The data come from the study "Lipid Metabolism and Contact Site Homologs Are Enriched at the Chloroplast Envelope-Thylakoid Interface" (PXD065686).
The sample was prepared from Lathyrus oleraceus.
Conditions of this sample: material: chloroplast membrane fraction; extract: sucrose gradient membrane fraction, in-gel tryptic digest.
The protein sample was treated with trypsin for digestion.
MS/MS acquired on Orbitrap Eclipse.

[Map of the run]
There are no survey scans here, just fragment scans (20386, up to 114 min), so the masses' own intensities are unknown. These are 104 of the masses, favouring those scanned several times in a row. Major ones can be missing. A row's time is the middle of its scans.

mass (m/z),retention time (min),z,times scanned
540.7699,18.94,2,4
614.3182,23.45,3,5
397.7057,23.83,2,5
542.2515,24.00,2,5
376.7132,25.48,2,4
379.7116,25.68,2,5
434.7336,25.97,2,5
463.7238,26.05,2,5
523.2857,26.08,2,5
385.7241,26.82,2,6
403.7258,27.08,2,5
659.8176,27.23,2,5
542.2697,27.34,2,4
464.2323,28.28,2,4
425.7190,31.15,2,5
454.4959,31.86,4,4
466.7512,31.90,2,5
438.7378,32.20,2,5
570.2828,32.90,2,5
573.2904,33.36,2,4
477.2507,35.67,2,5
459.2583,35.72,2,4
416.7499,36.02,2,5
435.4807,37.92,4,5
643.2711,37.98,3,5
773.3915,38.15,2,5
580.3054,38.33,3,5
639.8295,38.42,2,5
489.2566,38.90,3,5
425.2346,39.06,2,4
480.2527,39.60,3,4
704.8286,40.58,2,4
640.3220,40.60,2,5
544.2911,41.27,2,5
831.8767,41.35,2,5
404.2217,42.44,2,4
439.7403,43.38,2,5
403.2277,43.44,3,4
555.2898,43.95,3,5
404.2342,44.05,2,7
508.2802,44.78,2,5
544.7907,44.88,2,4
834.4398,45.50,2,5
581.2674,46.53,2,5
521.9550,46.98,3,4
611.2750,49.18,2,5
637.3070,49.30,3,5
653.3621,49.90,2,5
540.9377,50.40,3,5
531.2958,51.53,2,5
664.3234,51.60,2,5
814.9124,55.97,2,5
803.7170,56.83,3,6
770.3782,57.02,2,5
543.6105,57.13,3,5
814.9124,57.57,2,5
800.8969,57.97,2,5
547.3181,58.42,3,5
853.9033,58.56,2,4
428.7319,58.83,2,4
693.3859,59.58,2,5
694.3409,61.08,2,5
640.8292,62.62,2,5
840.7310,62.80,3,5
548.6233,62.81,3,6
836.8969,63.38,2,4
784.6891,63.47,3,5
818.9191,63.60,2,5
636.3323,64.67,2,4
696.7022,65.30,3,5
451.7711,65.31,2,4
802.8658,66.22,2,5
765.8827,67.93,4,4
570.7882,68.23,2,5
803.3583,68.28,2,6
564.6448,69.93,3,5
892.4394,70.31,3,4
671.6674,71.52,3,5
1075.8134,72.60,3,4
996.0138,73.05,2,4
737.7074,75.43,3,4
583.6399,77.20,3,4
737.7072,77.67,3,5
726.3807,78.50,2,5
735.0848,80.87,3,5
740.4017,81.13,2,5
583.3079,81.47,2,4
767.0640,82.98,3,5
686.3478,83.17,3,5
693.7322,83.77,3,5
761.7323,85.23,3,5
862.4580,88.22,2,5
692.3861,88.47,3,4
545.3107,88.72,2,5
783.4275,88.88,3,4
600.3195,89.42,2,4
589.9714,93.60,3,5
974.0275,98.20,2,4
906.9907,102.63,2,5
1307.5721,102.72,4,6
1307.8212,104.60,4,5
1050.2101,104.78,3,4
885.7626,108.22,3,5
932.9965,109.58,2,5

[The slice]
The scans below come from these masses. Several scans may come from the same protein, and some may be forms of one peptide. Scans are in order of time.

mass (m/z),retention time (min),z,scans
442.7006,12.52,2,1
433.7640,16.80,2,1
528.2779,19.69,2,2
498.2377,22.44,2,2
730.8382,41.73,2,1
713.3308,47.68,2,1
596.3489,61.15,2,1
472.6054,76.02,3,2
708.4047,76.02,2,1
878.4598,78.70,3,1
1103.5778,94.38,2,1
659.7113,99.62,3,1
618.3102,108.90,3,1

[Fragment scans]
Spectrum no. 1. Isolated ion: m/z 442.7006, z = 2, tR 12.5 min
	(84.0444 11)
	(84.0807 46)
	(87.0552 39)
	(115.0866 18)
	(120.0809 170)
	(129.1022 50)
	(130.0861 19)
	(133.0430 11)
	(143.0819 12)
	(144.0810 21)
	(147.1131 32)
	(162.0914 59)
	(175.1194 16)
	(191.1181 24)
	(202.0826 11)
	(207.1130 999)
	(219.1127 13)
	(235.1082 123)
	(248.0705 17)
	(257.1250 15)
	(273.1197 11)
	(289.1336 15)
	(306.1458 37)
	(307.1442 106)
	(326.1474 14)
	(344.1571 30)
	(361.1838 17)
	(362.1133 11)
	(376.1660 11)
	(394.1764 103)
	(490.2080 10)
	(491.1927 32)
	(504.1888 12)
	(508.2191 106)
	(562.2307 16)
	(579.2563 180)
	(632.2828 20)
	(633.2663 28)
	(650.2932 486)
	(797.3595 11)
Assignments: 84.08 -> K-NH3 immonium; 87.06 -> N immonium; 115.09 -> int(AA-CO); 120.08 -> F immonium; 129.10 -> y1-H2O; 130.09 -> y1-NH3; 133.04 -> C(cam) immonium; 143.08 -> int(AA); 147.11 -> y1; 191.12 -> int(FA-CO); 202.08 -> int(NS); 207.11 -> a2; 219.11 -> int(FA); 235.11 -> b2; 248.07 -> int(SC[Carbamidomethyl]); 257.13 -> int(AAN); 273.12 -> int(ANS); 289.13 -> y2-H2O; 306.15 -> b3; 307.14 -> y2; 344.16 -> int(AANS); 362.11 -> int(NSC[Carbamidomethyl]); 376.17 -> y3-H2O; 394.18 -> y3; 490.21 -> y4-H2O; 491.19 -> y4-NH3; 508.22 -> y4; 562.23 -> y5-NH3; 579.26 -> y5; 632.28 -> y6-H2O; 633.27 -> y6-NH3; 650.29 -> y6; 797.36 -> y7
Possible identities:
* SFAANSC[Carbamidomethyl]K - confident, 99%

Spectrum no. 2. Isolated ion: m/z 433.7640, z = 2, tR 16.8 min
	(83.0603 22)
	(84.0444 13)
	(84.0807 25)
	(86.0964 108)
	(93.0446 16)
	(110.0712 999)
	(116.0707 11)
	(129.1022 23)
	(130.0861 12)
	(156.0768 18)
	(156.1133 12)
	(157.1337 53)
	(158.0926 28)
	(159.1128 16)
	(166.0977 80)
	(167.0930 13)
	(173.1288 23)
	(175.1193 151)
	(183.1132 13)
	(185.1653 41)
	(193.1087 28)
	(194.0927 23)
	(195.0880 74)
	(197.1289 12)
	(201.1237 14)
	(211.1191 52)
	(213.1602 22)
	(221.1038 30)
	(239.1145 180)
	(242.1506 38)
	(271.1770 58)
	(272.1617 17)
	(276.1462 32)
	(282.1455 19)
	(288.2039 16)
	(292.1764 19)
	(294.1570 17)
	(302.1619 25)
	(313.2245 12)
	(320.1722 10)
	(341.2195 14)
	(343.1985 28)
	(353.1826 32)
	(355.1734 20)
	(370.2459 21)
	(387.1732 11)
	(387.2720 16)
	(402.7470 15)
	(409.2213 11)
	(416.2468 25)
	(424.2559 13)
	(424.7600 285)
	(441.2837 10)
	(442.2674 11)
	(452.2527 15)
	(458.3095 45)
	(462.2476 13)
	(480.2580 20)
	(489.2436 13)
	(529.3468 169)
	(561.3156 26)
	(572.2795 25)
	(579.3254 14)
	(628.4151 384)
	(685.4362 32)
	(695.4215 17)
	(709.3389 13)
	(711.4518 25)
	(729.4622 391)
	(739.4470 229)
Assignments: 86.10 -> L/I immonium; 110.07 -> H immonium; 158.09 -> y1-NH3; 173.13 -> int(TV-CO); 175.12 -> y1; 183.11 -> int(TV-H2O); 185.17 -> int(VL-CO); 201.12 -> int(TV); 211.12 -> a2; 213.16 -> int(VL); 221.10 -> b2-H2O; 239.11 -> b2; 242.15 -> int(VAA); 271.18 -> y2-NH3; 272.16 -> int(TVA); 288.20 -> y2; 320.17 -> b3-H2O; 341.22 -> int(VAAV); 343.20 -> int(TVAA); 370.25 -> y3-NH3; 387.27 -> y3; 409.22 -> b4; 424.76 -> parent-H2O²⁺; 441.28 -> y4-NH3; 458.31 -> y4; 462.25 -> b5-H2O; 480.26 -> b5; 529.35 -> y5; 561.32 -> b6-H2O; 579.33 -> b6; 628.42 -> y6; 711.45 -> y7-H2O; 729.46 -> y7
Possible identities:
* HTVAAVLR - confident, 99%

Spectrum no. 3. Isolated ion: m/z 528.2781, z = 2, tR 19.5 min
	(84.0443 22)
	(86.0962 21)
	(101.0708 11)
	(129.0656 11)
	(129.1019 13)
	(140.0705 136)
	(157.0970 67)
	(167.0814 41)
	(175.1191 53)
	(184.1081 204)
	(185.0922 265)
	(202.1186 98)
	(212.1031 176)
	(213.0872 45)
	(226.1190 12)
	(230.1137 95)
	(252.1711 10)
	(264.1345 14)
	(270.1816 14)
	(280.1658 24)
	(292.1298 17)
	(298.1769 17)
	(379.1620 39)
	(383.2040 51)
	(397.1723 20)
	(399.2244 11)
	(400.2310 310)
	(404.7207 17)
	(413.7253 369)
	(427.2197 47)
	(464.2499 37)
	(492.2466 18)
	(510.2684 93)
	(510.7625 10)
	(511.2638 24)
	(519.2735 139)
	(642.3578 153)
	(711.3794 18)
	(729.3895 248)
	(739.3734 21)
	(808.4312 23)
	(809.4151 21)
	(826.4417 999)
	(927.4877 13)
Assignments: 84.04 -> E-H2O immonium; 86.10 -> L/I immonium; 101.07 -> a1; 157.10 -> int(PS-CO); 167.08 -> int(PS-H2O); 175.12 -> y1; 185.09 -> int(PS); 202.12 -> a2; 212.10 -> b2-H2O; 213.09 -> b2-NH3; 226.12 -> int(PQ); 230.11 -> b2; 280.17 -> int(PSI-H2O); 298.18 -> int(PSI); 383.20 -> y3-NH3; 397.17 -> b4-NH3; 399.22 -> int(TPSI); 400.23 -> y3; 404.72 -> y7-H2O²⁺; 413.73 -> y7²⁺; 427.22 -> int(PSIE); 464.25 -> y8²⁺; 511.26 -> y4-H2O; 519.27 -> parent-H2O²⁺; 642.36 -> y5; 711.38 -> y6-H2O; 729.39 -> y6; 808.43 -> y7-H2O; 809.42 -> y7-NH3; 826.44 -> y7; 927.49 -> y8
Possible identities:
* QTPSIEPQR - confident, 99%

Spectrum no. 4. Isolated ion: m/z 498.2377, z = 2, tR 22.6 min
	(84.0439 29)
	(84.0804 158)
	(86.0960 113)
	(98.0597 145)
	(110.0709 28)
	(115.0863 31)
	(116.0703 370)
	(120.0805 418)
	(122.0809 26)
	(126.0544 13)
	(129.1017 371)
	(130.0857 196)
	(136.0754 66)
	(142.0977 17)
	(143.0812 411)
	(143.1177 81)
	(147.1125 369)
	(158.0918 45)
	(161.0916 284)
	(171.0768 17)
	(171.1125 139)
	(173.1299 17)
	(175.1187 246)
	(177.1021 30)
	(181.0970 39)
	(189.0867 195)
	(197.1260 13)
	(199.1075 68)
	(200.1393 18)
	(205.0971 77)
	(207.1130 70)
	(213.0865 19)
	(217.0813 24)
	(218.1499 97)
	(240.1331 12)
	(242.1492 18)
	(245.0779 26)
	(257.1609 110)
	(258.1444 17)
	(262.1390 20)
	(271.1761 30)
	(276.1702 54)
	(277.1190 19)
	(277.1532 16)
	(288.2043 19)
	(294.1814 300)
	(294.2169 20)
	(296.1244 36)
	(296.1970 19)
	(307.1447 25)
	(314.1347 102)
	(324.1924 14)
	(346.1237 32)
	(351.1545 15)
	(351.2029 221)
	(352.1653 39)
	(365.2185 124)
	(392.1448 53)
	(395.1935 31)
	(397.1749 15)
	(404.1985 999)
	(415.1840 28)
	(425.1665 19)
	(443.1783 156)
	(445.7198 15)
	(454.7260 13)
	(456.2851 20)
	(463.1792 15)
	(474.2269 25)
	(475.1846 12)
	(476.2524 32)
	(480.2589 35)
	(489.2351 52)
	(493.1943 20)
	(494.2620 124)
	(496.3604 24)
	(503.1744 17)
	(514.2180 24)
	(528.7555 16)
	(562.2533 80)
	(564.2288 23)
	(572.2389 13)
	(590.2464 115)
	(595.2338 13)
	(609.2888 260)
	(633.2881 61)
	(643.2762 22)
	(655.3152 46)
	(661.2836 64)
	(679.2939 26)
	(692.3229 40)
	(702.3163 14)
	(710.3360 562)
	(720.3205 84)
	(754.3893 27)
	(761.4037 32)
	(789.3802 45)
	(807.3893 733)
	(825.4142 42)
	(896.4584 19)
Assignments: 84.04 -> E-H2O immonium; 84.08 -> K-NH3 immonium; 120.08 -> F immonium; 129.10 -> y1-H2O; 130.09 -> y1-NH3; 147.11 -> y1; 161.09 -> a2; 171.08 -> b2-H2O; 171.11 -> int(TP-CO); 181.10 -> int(TP-H2O); 189.09 -> b2; 199.11 -> int(TP); 200.14 -> y2-H2O; 217.08 -> int(TD); 218.15 -> y2; 245.08 -> int(DE); 258.14 -> a3; 277.12 -> int(EF); 296.12 -> int(PTD-H2O); 314.13 -> int(PTD); 346.12 -> int(TDE); 365.22 -> y3; 392.14 -> int(DEF); 395.19 -> y7-H2O²⁺; 404.20 -> y7²⁺; 415.18 -> int(TPTD); 443.18 -> int(PTDE); 445.72 -> y8-H2O²⁺; 454.73 -> y8²⁺; 463.18 -> int(DEFA); 476.25 -> y4-H2O; 489.24 -> parent-H2O²⁺; 493.19 -> int(TDEF); 494.26 -> y4; 590.25 -> int(PTDEF); 609.29 -> y5; 661.28 -> int(PTDEFA); 692.32 -> y6-H2O; 710.34 -> y6; 789.38 -> y7-H2O; 807.39 -> y7
Possible identities:
* STPTDEFAK - confident, 99%

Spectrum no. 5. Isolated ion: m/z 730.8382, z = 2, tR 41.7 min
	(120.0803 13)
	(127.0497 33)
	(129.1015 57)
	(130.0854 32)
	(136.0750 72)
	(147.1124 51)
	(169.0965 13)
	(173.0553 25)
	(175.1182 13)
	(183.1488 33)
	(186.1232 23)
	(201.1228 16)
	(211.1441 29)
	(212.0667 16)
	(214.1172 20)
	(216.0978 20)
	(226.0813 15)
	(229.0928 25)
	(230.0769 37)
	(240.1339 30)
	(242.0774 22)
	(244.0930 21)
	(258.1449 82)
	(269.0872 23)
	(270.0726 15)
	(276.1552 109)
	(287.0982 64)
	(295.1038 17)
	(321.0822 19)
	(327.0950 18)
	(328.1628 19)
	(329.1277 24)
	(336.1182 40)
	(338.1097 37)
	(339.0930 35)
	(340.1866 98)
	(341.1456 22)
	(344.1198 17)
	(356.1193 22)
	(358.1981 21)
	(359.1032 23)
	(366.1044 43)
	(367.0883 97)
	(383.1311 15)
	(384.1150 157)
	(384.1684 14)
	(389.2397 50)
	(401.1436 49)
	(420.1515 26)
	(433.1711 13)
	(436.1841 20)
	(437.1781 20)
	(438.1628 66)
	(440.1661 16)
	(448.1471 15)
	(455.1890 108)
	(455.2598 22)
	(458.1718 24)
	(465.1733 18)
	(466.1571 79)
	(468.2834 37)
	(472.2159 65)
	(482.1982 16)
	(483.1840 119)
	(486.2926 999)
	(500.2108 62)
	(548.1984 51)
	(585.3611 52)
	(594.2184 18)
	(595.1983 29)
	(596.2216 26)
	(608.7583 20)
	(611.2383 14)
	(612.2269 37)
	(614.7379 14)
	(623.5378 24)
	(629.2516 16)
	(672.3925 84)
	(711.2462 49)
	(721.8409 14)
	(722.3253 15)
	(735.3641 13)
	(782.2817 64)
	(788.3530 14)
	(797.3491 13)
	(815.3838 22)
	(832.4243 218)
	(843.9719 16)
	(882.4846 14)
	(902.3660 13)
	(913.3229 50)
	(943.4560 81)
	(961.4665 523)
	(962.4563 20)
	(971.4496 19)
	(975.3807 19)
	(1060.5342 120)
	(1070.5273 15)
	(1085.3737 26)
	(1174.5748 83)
Assignments: 129.10 -> y1-H2O; 130.09 -> y1-NH3; 147.11 -> y1; 173.06 -> b2; 183.15 -> int(PL-CO); 186.12 -> int(NV-CO); 211.14 -> int(PL); 214.12 -> int(NV); 229.09 -> int(NN); 230.08 -> int(N[Deamidated]N); 258.14 -> y2-H2O; 269.09 -> b3-H2O; 270.07 -> b3-NH3; 276.16 -> y2; 287.10 -> b3; 328.16 -> int(NNV); 340.19 -> int(PLE); 344.12 -> int(N[Deamidated]NN); 383.13 -> b4-H2O; 384.12 -> b4-NH3; 389.24 -> y3; 401.14 -> b4; 468.28 -> y4-H2O; 472.22 -> a5; 482.20 -> b5-H2O; 483.18 -> b5-NH3; 486.29 -> y4; 500.21 -> b5; 585.36 -> y5; 611.24 -> b6-H2O; 612.23 -> b6-NH3; 629.25 -> b6; 672.39 -> y6; 722.33 -> parent-NH3²⁺; 832.42 -> y7; 943.46 -> y8-H2O; 961.47 -> y8; 975.38 -> b9; 1060.53 -> y9; 1174.57 -> y10
Possible identities:
* GN[Deamidated]NNVEC[Carbamidomethyl]SVPLEK - probable, 95%

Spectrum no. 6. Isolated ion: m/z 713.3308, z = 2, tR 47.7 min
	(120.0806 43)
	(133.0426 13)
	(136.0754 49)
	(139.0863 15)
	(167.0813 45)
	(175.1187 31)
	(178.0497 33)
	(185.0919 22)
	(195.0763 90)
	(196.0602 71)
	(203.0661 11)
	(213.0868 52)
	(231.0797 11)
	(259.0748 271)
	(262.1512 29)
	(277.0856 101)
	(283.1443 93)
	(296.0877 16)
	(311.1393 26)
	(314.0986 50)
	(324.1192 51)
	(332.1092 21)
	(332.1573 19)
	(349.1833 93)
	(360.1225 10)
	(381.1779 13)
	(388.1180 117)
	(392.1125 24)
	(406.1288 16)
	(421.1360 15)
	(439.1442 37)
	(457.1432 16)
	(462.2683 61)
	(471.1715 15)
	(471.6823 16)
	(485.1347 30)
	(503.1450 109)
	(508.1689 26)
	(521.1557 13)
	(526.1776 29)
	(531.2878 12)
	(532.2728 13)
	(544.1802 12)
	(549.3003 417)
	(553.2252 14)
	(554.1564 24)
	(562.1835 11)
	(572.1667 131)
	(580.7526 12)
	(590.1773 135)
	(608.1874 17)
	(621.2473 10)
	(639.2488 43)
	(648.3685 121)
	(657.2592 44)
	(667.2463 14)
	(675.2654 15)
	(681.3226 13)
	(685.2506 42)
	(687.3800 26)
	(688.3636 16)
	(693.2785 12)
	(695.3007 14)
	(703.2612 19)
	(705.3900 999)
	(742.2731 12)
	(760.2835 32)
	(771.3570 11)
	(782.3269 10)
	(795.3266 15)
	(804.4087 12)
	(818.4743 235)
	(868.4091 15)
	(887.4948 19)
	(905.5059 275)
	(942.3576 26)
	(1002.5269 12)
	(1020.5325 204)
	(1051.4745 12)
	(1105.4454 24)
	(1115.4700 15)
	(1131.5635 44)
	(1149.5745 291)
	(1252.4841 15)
Assignments: 175.12 -> y1; 203.07 -> int(DS); 213.09 -> b2-CH4SO; 259.07 -> b2-H2O; 262.15 -> y2; 277.09 -> b2; 314.10 -> int(EDS-H2O); 332.11 -> int(EDS); 332.16 -> y3-NH3; 349.18 -> y3; 388.12 -> b3-H2O; 392.11 -> int(M[Oxidation]ED); 406.13 -> b3; 462.27 -> y4; 503.15 -> b4-H2O; 521.16 -> b4; 531.29 -> y5-H2O; 532.27 -> y5-NH3; 549.30 -> y5; 590.18 -> b5-H2O; 608.19 -> b5; 648.37 -> y6; 687.38 -> y7-H2O; 688.36 -> y7-NH3; 703.26 -> b6-H2O; 705.39 -> y7; 760.28 -> b7-H2O; 818.47 -> y8; 887.49 -> y9-H2O; 905.51 -> y9; 1002.53 -> y10-H2O; 1020.53 -> y10; 1131.56 -> y11-H2O; 1149.57 -> y11
Possible identities:
* EM[Oxidation]EDSIGVSLSSR - confident, 99%

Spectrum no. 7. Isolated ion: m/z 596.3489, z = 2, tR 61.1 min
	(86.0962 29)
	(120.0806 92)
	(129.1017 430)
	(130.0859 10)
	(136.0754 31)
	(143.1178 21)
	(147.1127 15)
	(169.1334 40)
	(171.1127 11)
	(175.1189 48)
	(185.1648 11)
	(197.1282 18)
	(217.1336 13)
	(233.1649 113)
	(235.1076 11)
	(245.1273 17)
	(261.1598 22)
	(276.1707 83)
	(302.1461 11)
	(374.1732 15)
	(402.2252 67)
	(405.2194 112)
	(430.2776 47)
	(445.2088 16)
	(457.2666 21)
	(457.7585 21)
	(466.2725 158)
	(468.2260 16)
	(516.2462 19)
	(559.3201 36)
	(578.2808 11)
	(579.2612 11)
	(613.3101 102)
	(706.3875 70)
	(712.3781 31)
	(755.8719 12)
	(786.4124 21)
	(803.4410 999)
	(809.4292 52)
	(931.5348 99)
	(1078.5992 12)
Assignments: 86.10 -> L/I immonium; 120.08 -> F immonium; 175.12 -> y1; 217.13 -> int(PF-CO); 233.16 -> a2; 245.13 -> int(PF); 261.16 -> b2; 276.17 -> int(FK); 374.17 -> int(PFE); 402.23 -> y7²⁺; 430.28 -> y4; 445.21 -> int(PFEA); 457.27 -> y8-H2O²⁺; 457.76 -> y8-NH3²⁺; 466.27 -> y8²⁺; 516.25 -> int(PFEAA); 559.32 -> y5; 706.39 -> y6; 786.41 -> y7-NH3; 803.44 -> y7; 931.53 -> y8; 1078.60 -> y9
Possible identities:
* LFKPFEAAIR - confident, 99%

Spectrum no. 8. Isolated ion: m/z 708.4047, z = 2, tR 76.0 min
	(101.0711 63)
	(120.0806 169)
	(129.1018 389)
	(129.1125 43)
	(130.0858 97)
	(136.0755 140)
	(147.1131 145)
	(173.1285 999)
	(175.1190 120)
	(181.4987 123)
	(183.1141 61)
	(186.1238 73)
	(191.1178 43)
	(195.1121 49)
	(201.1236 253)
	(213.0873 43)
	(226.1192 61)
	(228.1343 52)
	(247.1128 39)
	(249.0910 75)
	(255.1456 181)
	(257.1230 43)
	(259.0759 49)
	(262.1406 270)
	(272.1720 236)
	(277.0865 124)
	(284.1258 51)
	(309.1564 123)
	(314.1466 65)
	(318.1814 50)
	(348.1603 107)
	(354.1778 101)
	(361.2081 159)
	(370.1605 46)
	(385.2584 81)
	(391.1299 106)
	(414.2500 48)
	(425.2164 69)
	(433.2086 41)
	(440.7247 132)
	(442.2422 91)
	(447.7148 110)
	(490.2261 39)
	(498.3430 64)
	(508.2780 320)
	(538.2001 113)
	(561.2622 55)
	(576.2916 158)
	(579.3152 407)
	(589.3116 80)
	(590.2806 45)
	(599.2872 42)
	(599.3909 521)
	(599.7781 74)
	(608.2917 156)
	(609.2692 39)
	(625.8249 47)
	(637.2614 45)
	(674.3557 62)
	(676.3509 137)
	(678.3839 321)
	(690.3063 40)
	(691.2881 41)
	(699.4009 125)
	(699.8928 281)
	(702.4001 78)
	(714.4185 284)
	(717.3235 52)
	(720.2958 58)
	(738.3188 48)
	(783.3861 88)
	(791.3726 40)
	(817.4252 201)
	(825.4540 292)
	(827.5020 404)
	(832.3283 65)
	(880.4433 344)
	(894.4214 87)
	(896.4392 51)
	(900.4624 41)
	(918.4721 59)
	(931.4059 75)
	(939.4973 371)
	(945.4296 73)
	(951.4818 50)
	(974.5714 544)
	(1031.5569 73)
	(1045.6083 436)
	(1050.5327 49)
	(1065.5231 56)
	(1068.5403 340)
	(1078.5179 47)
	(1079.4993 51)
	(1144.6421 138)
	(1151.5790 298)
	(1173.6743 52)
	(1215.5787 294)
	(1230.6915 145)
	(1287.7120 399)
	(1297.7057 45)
Assignments: 101.07 -> Q immonium; 120.08 -> F immonium; 129.11 -> R immonium; 175.12 -> y1; 186.12 -> b2; 226.12 -> b3-NH3; 255.15 -> y2-NH3; 272.17 -> y2; 314.15 -> int(GGQA); 354.18 -> b4-NH3; 385.26 -> y3; 414.25 -> a5; 425.22 -> b5-NH3; 442.24 -> b5; 498.34 -> y4; 589.31 -> b6; 599.39 -> y5; 699.40 -> parent-H2O²⁺; 699.89 -> parent-NH3²⁺; 702.40 -> b7; 714.42 -> y6; 817.43 -> b8; 827.50 -> y7; 900.46 -> b9-H2O; 918.47 -> b9; 974.57 -> y8; 1031.56 -> b10; 1045.61 -> y9; 1144.64 -> b11; 1173.67 -> y10; 1230.69 -> y11; 1287.71 -> y12
Possible identities:
* KGGQAFLDTLLPR - confident, 99%
Looks chimeric with: TVM[Oxidation]ENFVAFVDK, charge 2, m/z 708.35; its peaks: 147.11 -> y1; 201.12 -> b2; 262.14 -> y2; 348.16 -> b3; 361.21 -> y3; 508.28 -> y4; 579.32 -> y5; 678.38 -> y6; 738.32 -> b6; 825.45 -> y7; 939.50 -> y8; 1068.54 -> y9; 1215.58 -> y10

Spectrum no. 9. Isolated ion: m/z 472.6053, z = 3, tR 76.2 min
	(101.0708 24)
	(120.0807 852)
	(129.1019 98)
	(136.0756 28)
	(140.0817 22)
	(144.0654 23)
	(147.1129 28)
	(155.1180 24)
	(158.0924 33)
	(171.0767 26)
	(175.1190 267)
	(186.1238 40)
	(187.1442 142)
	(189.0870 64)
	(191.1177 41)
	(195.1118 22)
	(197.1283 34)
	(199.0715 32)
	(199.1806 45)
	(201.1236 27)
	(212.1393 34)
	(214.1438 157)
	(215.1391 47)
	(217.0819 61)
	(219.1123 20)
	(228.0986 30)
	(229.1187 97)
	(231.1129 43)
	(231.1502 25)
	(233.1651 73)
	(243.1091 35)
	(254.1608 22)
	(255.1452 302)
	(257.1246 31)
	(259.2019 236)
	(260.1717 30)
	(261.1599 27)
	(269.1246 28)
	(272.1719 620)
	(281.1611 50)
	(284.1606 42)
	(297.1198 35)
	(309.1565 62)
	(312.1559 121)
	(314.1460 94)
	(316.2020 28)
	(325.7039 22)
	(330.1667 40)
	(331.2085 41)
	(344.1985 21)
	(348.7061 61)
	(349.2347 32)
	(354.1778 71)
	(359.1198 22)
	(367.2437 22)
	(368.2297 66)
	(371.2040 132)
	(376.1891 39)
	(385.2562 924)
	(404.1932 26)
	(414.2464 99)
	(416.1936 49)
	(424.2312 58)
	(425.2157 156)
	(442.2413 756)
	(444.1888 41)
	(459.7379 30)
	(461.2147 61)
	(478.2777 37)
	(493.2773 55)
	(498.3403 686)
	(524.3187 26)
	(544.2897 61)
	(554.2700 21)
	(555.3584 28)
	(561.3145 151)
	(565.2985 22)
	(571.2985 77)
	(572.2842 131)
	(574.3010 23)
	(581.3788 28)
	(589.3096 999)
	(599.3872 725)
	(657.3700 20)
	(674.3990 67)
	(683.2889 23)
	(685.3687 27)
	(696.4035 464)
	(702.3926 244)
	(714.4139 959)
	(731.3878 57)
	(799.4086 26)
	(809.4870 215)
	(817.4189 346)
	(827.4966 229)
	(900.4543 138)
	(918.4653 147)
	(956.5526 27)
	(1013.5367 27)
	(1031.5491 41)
The same neutral mass as scan 8, in a different charge state and at about the same time. Shared peaks include scan 8's b10, y1, y2, y3, y4, y5, y6 and y7.
Assignments: 101.07 -> Q immonium; 120.08 -> F immonium; 158.09 -> y1-NH3; 175.12 -> y1; 186.12 -> b2; 187.14 -> int(TL-CO); 189.09 -> int(DT-CO); 191.12 -> int(AF-CO); 197.13 -> int(TL-H2O); 199.07 -> int(DT-H2O); 201.12 -> int(LD-CO); 215.14 -> int(TL); 217.08 -> int(DT); 219.11 -> int(AF); 229.12 -> int(LD); 233.17 -> int(FL-CO); 243.11 -> int(GGQ); 254.16 -> y2-H2O; 255.15 -> y2-NH3; 257.12 -> int(GQA); 261.16 -> int(FL); 272.17 -> y2; 312.16 -> int(LDT-H2O); 314.15 -> int(GGQA); 330.17 -> int(LDT); 348.71 -> y6-H2O²⁺; 354.18 -> b4-NH3; 367.24 -> y3-H2O; 368.23 -> y3-NH3; 371.20 -> b4; 376.19 -> int(FLD); 385.26 -> y3; 404.19 -> int(GQAF); 414.25 -> a5; 424.23 -> b5-H2O; 425.22 -> b5-NH3; 442.24 -> b5; 459.74 -> b9²⁺; 498.34 -> y4; 561.31 -> a6; 571.30 -> b6-H2O; 572.28 -> b6-NH3; 581.38 -> y5-H2O; 589.31 -> b6; 599.39 -> y5; 674.40 -> a7; 685.37 -> b7-NH3; 696.40 -> y6-H2O; 702.39 -> b7; 714.41 -> y6; 799.41 -> b8-H2O; 809.49 -> y7-H2O; 817.42 -> b8; 827.50 -> y7; 900.45 -> b9-H2O; 918.47 -> b9; 956.55 -> y8-H2O; 1013.54 -> b10-H2O; 1031.55 -> b10
Possible identities:
* KGGQAFLDTLLPR - confident, 99%

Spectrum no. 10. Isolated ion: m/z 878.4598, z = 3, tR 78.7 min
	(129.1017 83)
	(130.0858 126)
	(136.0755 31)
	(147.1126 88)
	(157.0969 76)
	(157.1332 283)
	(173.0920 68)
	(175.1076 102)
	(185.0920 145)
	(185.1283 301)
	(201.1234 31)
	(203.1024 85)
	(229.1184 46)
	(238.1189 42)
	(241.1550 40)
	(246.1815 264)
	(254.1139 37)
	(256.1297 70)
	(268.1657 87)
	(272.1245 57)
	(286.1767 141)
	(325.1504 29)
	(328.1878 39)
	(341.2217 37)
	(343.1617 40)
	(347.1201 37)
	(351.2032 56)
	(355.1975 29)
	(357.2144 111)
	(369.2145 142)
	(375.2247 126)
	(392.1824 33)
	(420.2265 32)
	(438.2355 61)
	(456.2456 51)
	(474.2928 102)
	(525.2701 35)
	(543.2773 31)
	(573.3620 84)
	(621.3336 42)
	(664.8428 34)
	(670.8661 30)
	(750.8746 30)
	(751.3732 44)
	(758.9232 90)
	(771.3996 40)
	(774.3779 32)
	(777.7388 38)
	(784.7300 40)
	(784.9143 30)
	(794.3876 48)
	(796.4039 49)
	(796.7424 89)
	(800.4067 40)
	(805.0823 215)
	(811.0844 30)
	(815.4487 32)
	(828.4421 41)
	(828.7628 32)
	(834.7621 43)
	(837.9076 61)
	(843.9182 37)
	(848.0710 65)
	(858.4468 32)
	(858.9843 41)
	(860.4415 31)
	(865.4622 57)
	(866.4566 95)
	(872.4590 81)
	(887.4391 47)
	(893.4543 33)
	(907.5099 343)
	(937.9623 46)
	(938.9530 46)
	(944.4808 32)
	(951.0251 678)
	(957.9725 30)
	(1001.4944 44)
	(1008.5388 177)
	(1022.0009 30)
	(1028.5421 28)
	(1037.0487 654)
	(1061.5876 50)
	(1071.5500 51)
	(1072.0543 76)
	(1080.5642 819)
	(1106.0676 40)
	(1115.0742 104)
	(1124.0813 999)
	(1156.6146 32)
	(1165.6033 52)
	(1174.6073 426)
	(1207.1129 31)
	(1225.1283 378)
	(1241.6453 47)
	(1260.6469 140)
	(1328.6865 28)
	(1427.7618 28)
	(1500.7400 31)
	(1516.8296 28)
Assignments: 129.10 -> y1-H2O; 130.09 -> y1-NH3; 136.08 -> Y immonium; 147.11 -> y1; 157.10 -> int(SP-CO); 157.13 -> a2; 173.09 -> int(AT); 175.11 -> int(TT-CO); 185.09 -> int(SP); 185.13 -> b2; 201.12 -> int(SL); 203.10 -> int(TT); 229.12 -> int(EV); 246.18 -> y2; 254.11 -> int(SPS-H2O); 268.17 -> b3-H2O; 272.12 -> int(SPS); 286.18 -> b3; 328.19 -> int(EVV); 347.12 -> int(SSGD); 355.20 -> int(PSLG); 357.21 -> y3-H2O; 369.21 -> b4-H2O; 375.22 -> y3; 392.18 -> int(VYE); 456.25 -> b5-H2O; 474.29 -> y4; 543.28 -> b6-H2O; 573.36 -> y5; 758.92 -> y13²⁺; 858.98 -> y15²⁺; 865.46 -> y7; 872.46 -> parent-H2O³⁺; 907.51 -> y16²⁺; 951.03 -> y17²⁺; 957.97 -> b19-NH3²⁺; 1008.54 -> y18²⁺; 1022.00 -> b20-H2O²⁺; 1028.54 -> y19-NH3²⁺; 1037.05 -> y19²⁺; 1061.59 -> y9; 1071.55 -> b21-H2O²⁺; 1072.05 -> y20-NH3²⁺; 1115.07 -> y21-H2O²⁺; 1124.08 -> y21²⁺; 1165.60 -> y22-H2O²⁺; 1174.61 -> y22²⁺; 1225.13 -> y23²⁺; 1260.65 -> y24²⁺; 1516.83 -> y13
Possible identities:
* IATTSSGDSPSLGIREPVYEVVEVK - confident, 99%

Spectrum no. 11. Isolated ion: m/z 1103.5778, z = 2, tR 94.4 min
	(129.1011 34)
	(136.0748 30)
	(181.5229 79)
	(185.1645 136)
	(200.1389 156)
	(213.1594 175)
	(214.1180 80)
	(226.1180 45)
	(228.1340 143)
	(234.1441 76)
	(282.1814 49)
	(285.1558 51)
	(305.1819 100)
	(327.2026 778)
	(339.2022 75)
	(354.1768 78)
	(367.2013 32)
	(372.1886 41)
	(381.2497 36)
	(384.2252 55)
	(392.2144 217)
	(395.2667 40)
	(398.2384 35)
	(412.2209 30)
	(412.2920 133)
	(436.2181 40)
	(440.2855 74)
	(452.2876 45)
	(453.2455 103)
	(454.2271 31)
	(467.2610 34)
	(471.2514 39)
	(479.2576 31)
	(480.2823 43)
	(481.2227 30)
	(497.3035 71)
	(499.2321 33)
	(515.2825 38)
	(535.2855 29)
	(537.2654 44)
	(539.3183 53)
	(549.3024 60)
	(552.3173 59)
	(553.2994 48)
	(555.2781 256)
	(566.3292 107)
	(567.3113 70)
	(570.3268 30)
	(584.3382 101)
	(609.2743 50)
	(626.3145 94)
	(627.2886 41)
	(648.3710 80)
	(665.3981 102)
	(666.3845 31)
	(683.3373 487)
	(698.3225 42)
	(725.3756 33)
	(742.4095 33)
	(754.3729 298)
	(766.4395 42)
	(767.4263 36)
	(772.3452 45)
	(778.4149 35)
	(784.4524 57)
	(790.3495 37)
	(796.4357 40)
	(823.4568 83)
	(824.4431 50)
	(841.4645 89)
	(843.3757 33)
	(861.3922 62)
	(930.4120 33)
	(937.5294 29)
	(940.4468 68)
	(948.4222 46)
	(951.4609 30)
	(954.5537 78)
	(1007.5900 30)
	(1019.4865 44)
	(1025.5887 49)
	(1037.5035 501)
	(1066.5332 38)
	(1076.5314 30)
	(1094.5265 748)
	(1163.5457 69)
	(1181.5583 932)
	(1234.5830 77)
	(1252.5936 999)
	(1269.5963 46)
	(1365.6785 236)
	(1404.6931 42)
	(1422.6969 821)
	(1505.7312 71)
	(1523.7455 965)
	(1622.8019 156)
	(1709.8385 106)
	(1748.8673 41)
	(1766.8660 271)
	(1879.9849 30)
Assignments: 129.10 -> y1-H2O; 136.07 -> Y immonium; 185.16 -> a2; 200.14 -> int(NI-CO); 213.16 -> b2; 214.12 -> int(VN); 228.13 -> int(NI); 234.14 -> y2; 285.16 -> int(NIG); 305.18 -> y3; 327.20 -> b3; 372.19 -> int(NIGS); 384.23 -> int(VNIG); 392.21 -> y4; 412.29 -> a4; 440.29 -> b4; 480.28 -> b5-NH3; 497.30 -> b5; 537.27 -> y5-H2O; 555.28 -> y5; 566.33 -> b6-H2O; 567.31 -> b6-NH3; 584.34 -> b6; 626.31 -> y6; 665.40 -> b7-H2O; 666.38 -> b7-NH3; 683.34 -> y7; 754.37 -> y8; 766.44 -> b8-H2O; 767.43 -> b8-NH3; 784.45 -> b8; 823.46 -> b9-H2O; 824.44 -> b9-NH3; 937.53 -> b10-NH3; 940.45 -> y9; 954.55 -> b10; 1007.59 -> b11-H2O; 1019.49 -> y10-H2O; 1025.59 -> b11; 1037.50 -> y10; 1094.53 -> y11; 1163.55 -> y12-H2O; 1181.56 -> y12; 1234.58 -> y13-H2O; 1252.59 -> y13; 1365.68 -> y14; 1404.69 -> y15-H2O; 1422.70 -> y15; 1505.73 -> y16-H2O; 1523.75 -> y16; 1622.80 -> y17; 1709.84 -> y18; 1748.87 -> y19-H2O; 1766.87 -> y19
Possible identities:
* IVNIGSVTGLASGPWAGAYSASK - confident, 99%

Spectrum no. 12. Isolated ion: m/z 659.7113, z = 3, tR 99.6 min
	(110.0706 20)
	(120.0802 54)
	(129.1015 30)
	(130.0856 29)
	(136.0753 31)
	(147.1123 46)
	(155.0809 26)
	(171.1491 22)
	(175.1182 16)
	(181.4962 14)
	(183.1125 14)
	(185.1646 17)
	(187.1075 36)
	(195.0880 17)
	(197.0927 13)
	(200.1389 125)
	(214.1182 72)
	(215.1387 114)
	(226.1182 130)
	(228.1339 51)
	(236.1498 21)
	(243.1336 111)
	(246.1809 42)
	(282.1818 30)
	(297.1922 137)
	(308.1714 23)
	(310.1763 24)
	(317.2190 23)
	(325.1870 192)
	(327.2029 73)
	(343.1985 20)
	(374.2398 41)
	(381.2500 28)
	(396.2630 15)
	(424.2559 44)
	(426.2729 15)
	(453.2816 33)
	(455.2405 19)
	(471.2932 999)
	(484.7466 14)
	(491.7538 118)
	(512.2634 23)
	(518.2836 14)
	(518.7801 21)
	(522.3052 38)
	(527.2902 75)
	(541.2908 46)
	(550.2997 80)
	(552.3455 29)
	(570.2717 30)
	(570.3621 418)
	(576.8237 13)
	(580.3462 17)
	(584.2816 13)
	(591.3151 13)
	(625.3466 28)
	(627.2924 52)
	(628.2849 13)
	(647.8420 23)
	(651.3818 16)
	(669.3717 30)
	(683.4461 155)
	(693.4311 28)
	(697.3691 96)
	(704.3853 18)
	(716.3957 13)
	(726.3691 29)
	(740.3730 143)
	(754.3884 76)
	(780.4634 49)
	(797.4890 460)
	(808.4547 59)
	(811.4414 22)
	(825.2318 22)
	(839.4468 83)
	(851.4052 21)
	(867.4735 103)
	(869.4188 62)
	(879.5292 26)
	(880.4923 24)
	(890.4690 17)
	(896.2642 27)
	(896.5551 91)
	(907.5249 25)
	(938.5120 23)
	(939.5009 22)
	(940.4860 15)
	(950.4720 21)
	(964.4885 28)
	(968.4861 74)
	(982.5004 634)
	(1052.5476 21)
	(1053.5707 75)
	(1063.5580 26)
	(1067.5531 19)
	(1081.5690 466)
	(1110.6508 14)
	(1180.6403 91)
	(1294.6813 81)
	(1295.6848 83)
Assignments: 110.07 -> H immonium; 120.08 -> F immonium; 129.10 -> y1-H2O; 130.09 -> y1-NH3; 147.11 -> y1; 155.08 -> int(PG); 195.09 -> int(GH); 200.14 -> int(NI-CO); 214.12 -> int(VN); 215.14 -> a2; 226.12 -> int(PGA); 228.13 -> int(NI); 236.15 -> y5²⁺; 243.13 -> b2; 246.18 -> y2; 308.17 -> int(LGH); 317.22 -> y3; 325.19 -> int(VPGA); 327.20 -> int(VNI); 374.24 -> y4; 424.26 -> int(NIVP); 426.27 -> int(VVNI); 455.24 -> int(LGHF); 471.29 -> y5; 491.75 -> b9²⁺; 522.31 -> a5; 541.29 -> b10²⁺; 550.30 -> b5; 570.36 -> y6; 647.84 -> b12²⁺; 669.37 -> a6; 683.45 -> y7; 697.37 -> b6; 704.39 -> b13²⁺; 754.39 -> b7; 780.46 -> y8-NH3; 797.49 -> y8; 867.47 -> b8; 879.53 -> y9-NH3; 896.56 -> y9; 964.49 -> b9-H2O; 982.50 -> b9; 1053.57 -> a10; 1063.56 -> b10-H2O; 1081.57 -> b10; 1110.65 -> y11; 1180.64 -> b11; 1294.68 -> b12; 1295.68 -> b12 M+1
Possible identities:
* LELGHFGIDVVNIVPGAVK - confident, 99%

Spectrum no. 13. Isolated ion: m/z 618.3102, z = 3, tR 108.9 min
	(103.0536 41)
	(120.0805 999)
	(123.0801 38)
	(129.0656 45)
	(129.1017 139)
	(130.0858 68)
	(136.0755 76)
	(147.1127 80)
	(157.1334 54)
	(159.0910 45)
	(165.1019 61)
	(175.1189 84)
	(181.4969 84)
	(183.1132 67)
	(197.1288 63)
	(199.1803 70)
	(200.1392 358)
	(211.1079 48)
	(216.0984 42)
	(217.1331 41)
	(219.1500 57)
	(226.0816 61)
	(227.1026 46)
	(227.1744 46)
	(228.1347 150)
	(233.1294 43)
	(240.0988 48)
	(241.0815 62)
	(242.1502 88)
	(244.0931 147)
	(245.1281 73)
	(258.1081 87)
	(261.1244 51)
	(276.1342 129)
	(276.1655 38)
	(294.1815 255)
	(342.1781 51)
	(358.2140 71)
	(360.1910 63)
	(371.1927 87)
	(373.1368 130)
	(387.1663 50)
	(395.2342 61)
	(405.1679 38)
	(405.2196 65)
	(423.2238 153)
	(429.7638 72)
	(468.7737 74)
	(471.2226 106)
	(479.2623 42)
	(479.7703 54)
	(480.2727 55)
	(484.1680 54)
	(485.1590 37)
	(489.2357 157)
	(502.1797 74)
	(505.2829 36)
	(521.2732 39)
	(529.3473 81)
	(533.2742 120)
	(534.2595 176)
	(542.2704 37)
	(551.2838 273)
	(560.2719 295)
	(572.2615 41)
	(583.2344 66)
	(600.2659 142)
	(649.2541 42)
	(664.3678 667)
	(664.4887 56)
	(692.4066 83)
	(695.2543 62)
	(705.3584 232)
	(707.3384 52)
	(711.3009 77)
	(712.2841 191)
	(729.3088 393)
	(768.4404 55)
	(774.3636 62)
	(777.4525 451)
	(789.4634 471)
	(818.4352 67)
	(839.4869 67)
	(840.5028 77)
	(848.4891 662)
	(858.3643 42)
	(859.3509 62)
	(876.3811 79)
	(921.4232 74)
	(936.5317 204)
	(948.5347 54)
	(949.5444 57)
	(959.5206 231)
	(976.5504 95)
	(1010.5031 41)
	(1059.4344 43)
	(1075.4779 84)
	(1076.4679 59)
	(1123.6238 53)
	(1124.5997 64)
Assignments: none made
Possible identities: not identified
A peptide near this m/z would explain some peaks: NLNEEEFQALLQEFK, charge 3, m/z 617.98; its peaks: 147.11 -> y1; 228.13 -> b2; 294.18 -> y2; 342.18 -> b3; 423.22 -> y3; 471.22 -> b4; 551.28 -> y4; 600.27 -> b5; 664.37 -> y5; 729.31 -> b6; 777.45 -> y6; 848.49 -> y7; 976.55 -> y8

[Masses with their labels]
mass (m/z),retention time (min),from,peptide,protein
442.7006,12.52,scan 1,SFAANSC[Carbamidomethyl]K,Ketoreductase domain-containing protein (A0A9D5AHQ7)
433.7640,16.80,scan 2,HTVAAVLR,Ketoreductase domain-containing protein (A0A9D5AHQ7)
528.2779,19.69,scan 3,QTPSIEPQR,Magnesium transporter (A0A9D4X523)
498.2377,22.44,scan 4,STPTDEFAK,Ketoreductase domain-containing protein (A0A9D5AHQ7)
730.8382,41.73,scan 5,GN[Deamidated]NNVEC[Carbamidomethyl]SVPLEK,Magnesium transporter (A0A9D4X523)
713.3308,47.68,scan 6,EM[Oxidation]EDSIGVSLSSR,Magnesium transporter (A0A9D4X523)
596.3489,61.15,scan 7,LFKPFEAAIR,Ketoreductase domain-containing protein (A0A9D5AHQ7)
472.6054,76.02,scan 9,KGGQAFLDTLLPR,Magnesium transporter (A0A9D4X523)
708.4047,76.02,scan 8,KGGQAFLDTLLPR,Magnesium transporter (A0A9D4X523)
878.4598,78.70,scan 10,IATTSSGDSPSLGIREPVYEVVEVK,Magnesium transporter (A0A9D4X523)
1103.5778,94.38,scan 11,IVNIGSVTGLASGPWAGAYSASK,Ketoreductase domain-containing protein (A0A9D5AHQ7)
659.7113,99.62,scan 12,LELGHFGIDVVNIVPGAVK,Ketoreductase domain-containing protein (A0A9D5AHQ7)
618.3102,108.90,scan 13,unknown,-

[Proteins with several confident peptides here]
- Scans 1, 2, 4, 7, 11 and 12: 6 peptides of Ketoreductase domain-containing protein (KIW84_052652, A0A9D5AHQ7). These scans cover residues 32-39, 139-161, 173-191, 210-219 and 230-246 of its 283 residues.
- Scans 3, 5, 6, 8, 9 and 10: 5 peptides of Magnesium transporter (KIW84_057140, A0A9D4X523). These scans cover residues 97-130, 203-215, 321-333 and 370-382 of its 453 residues.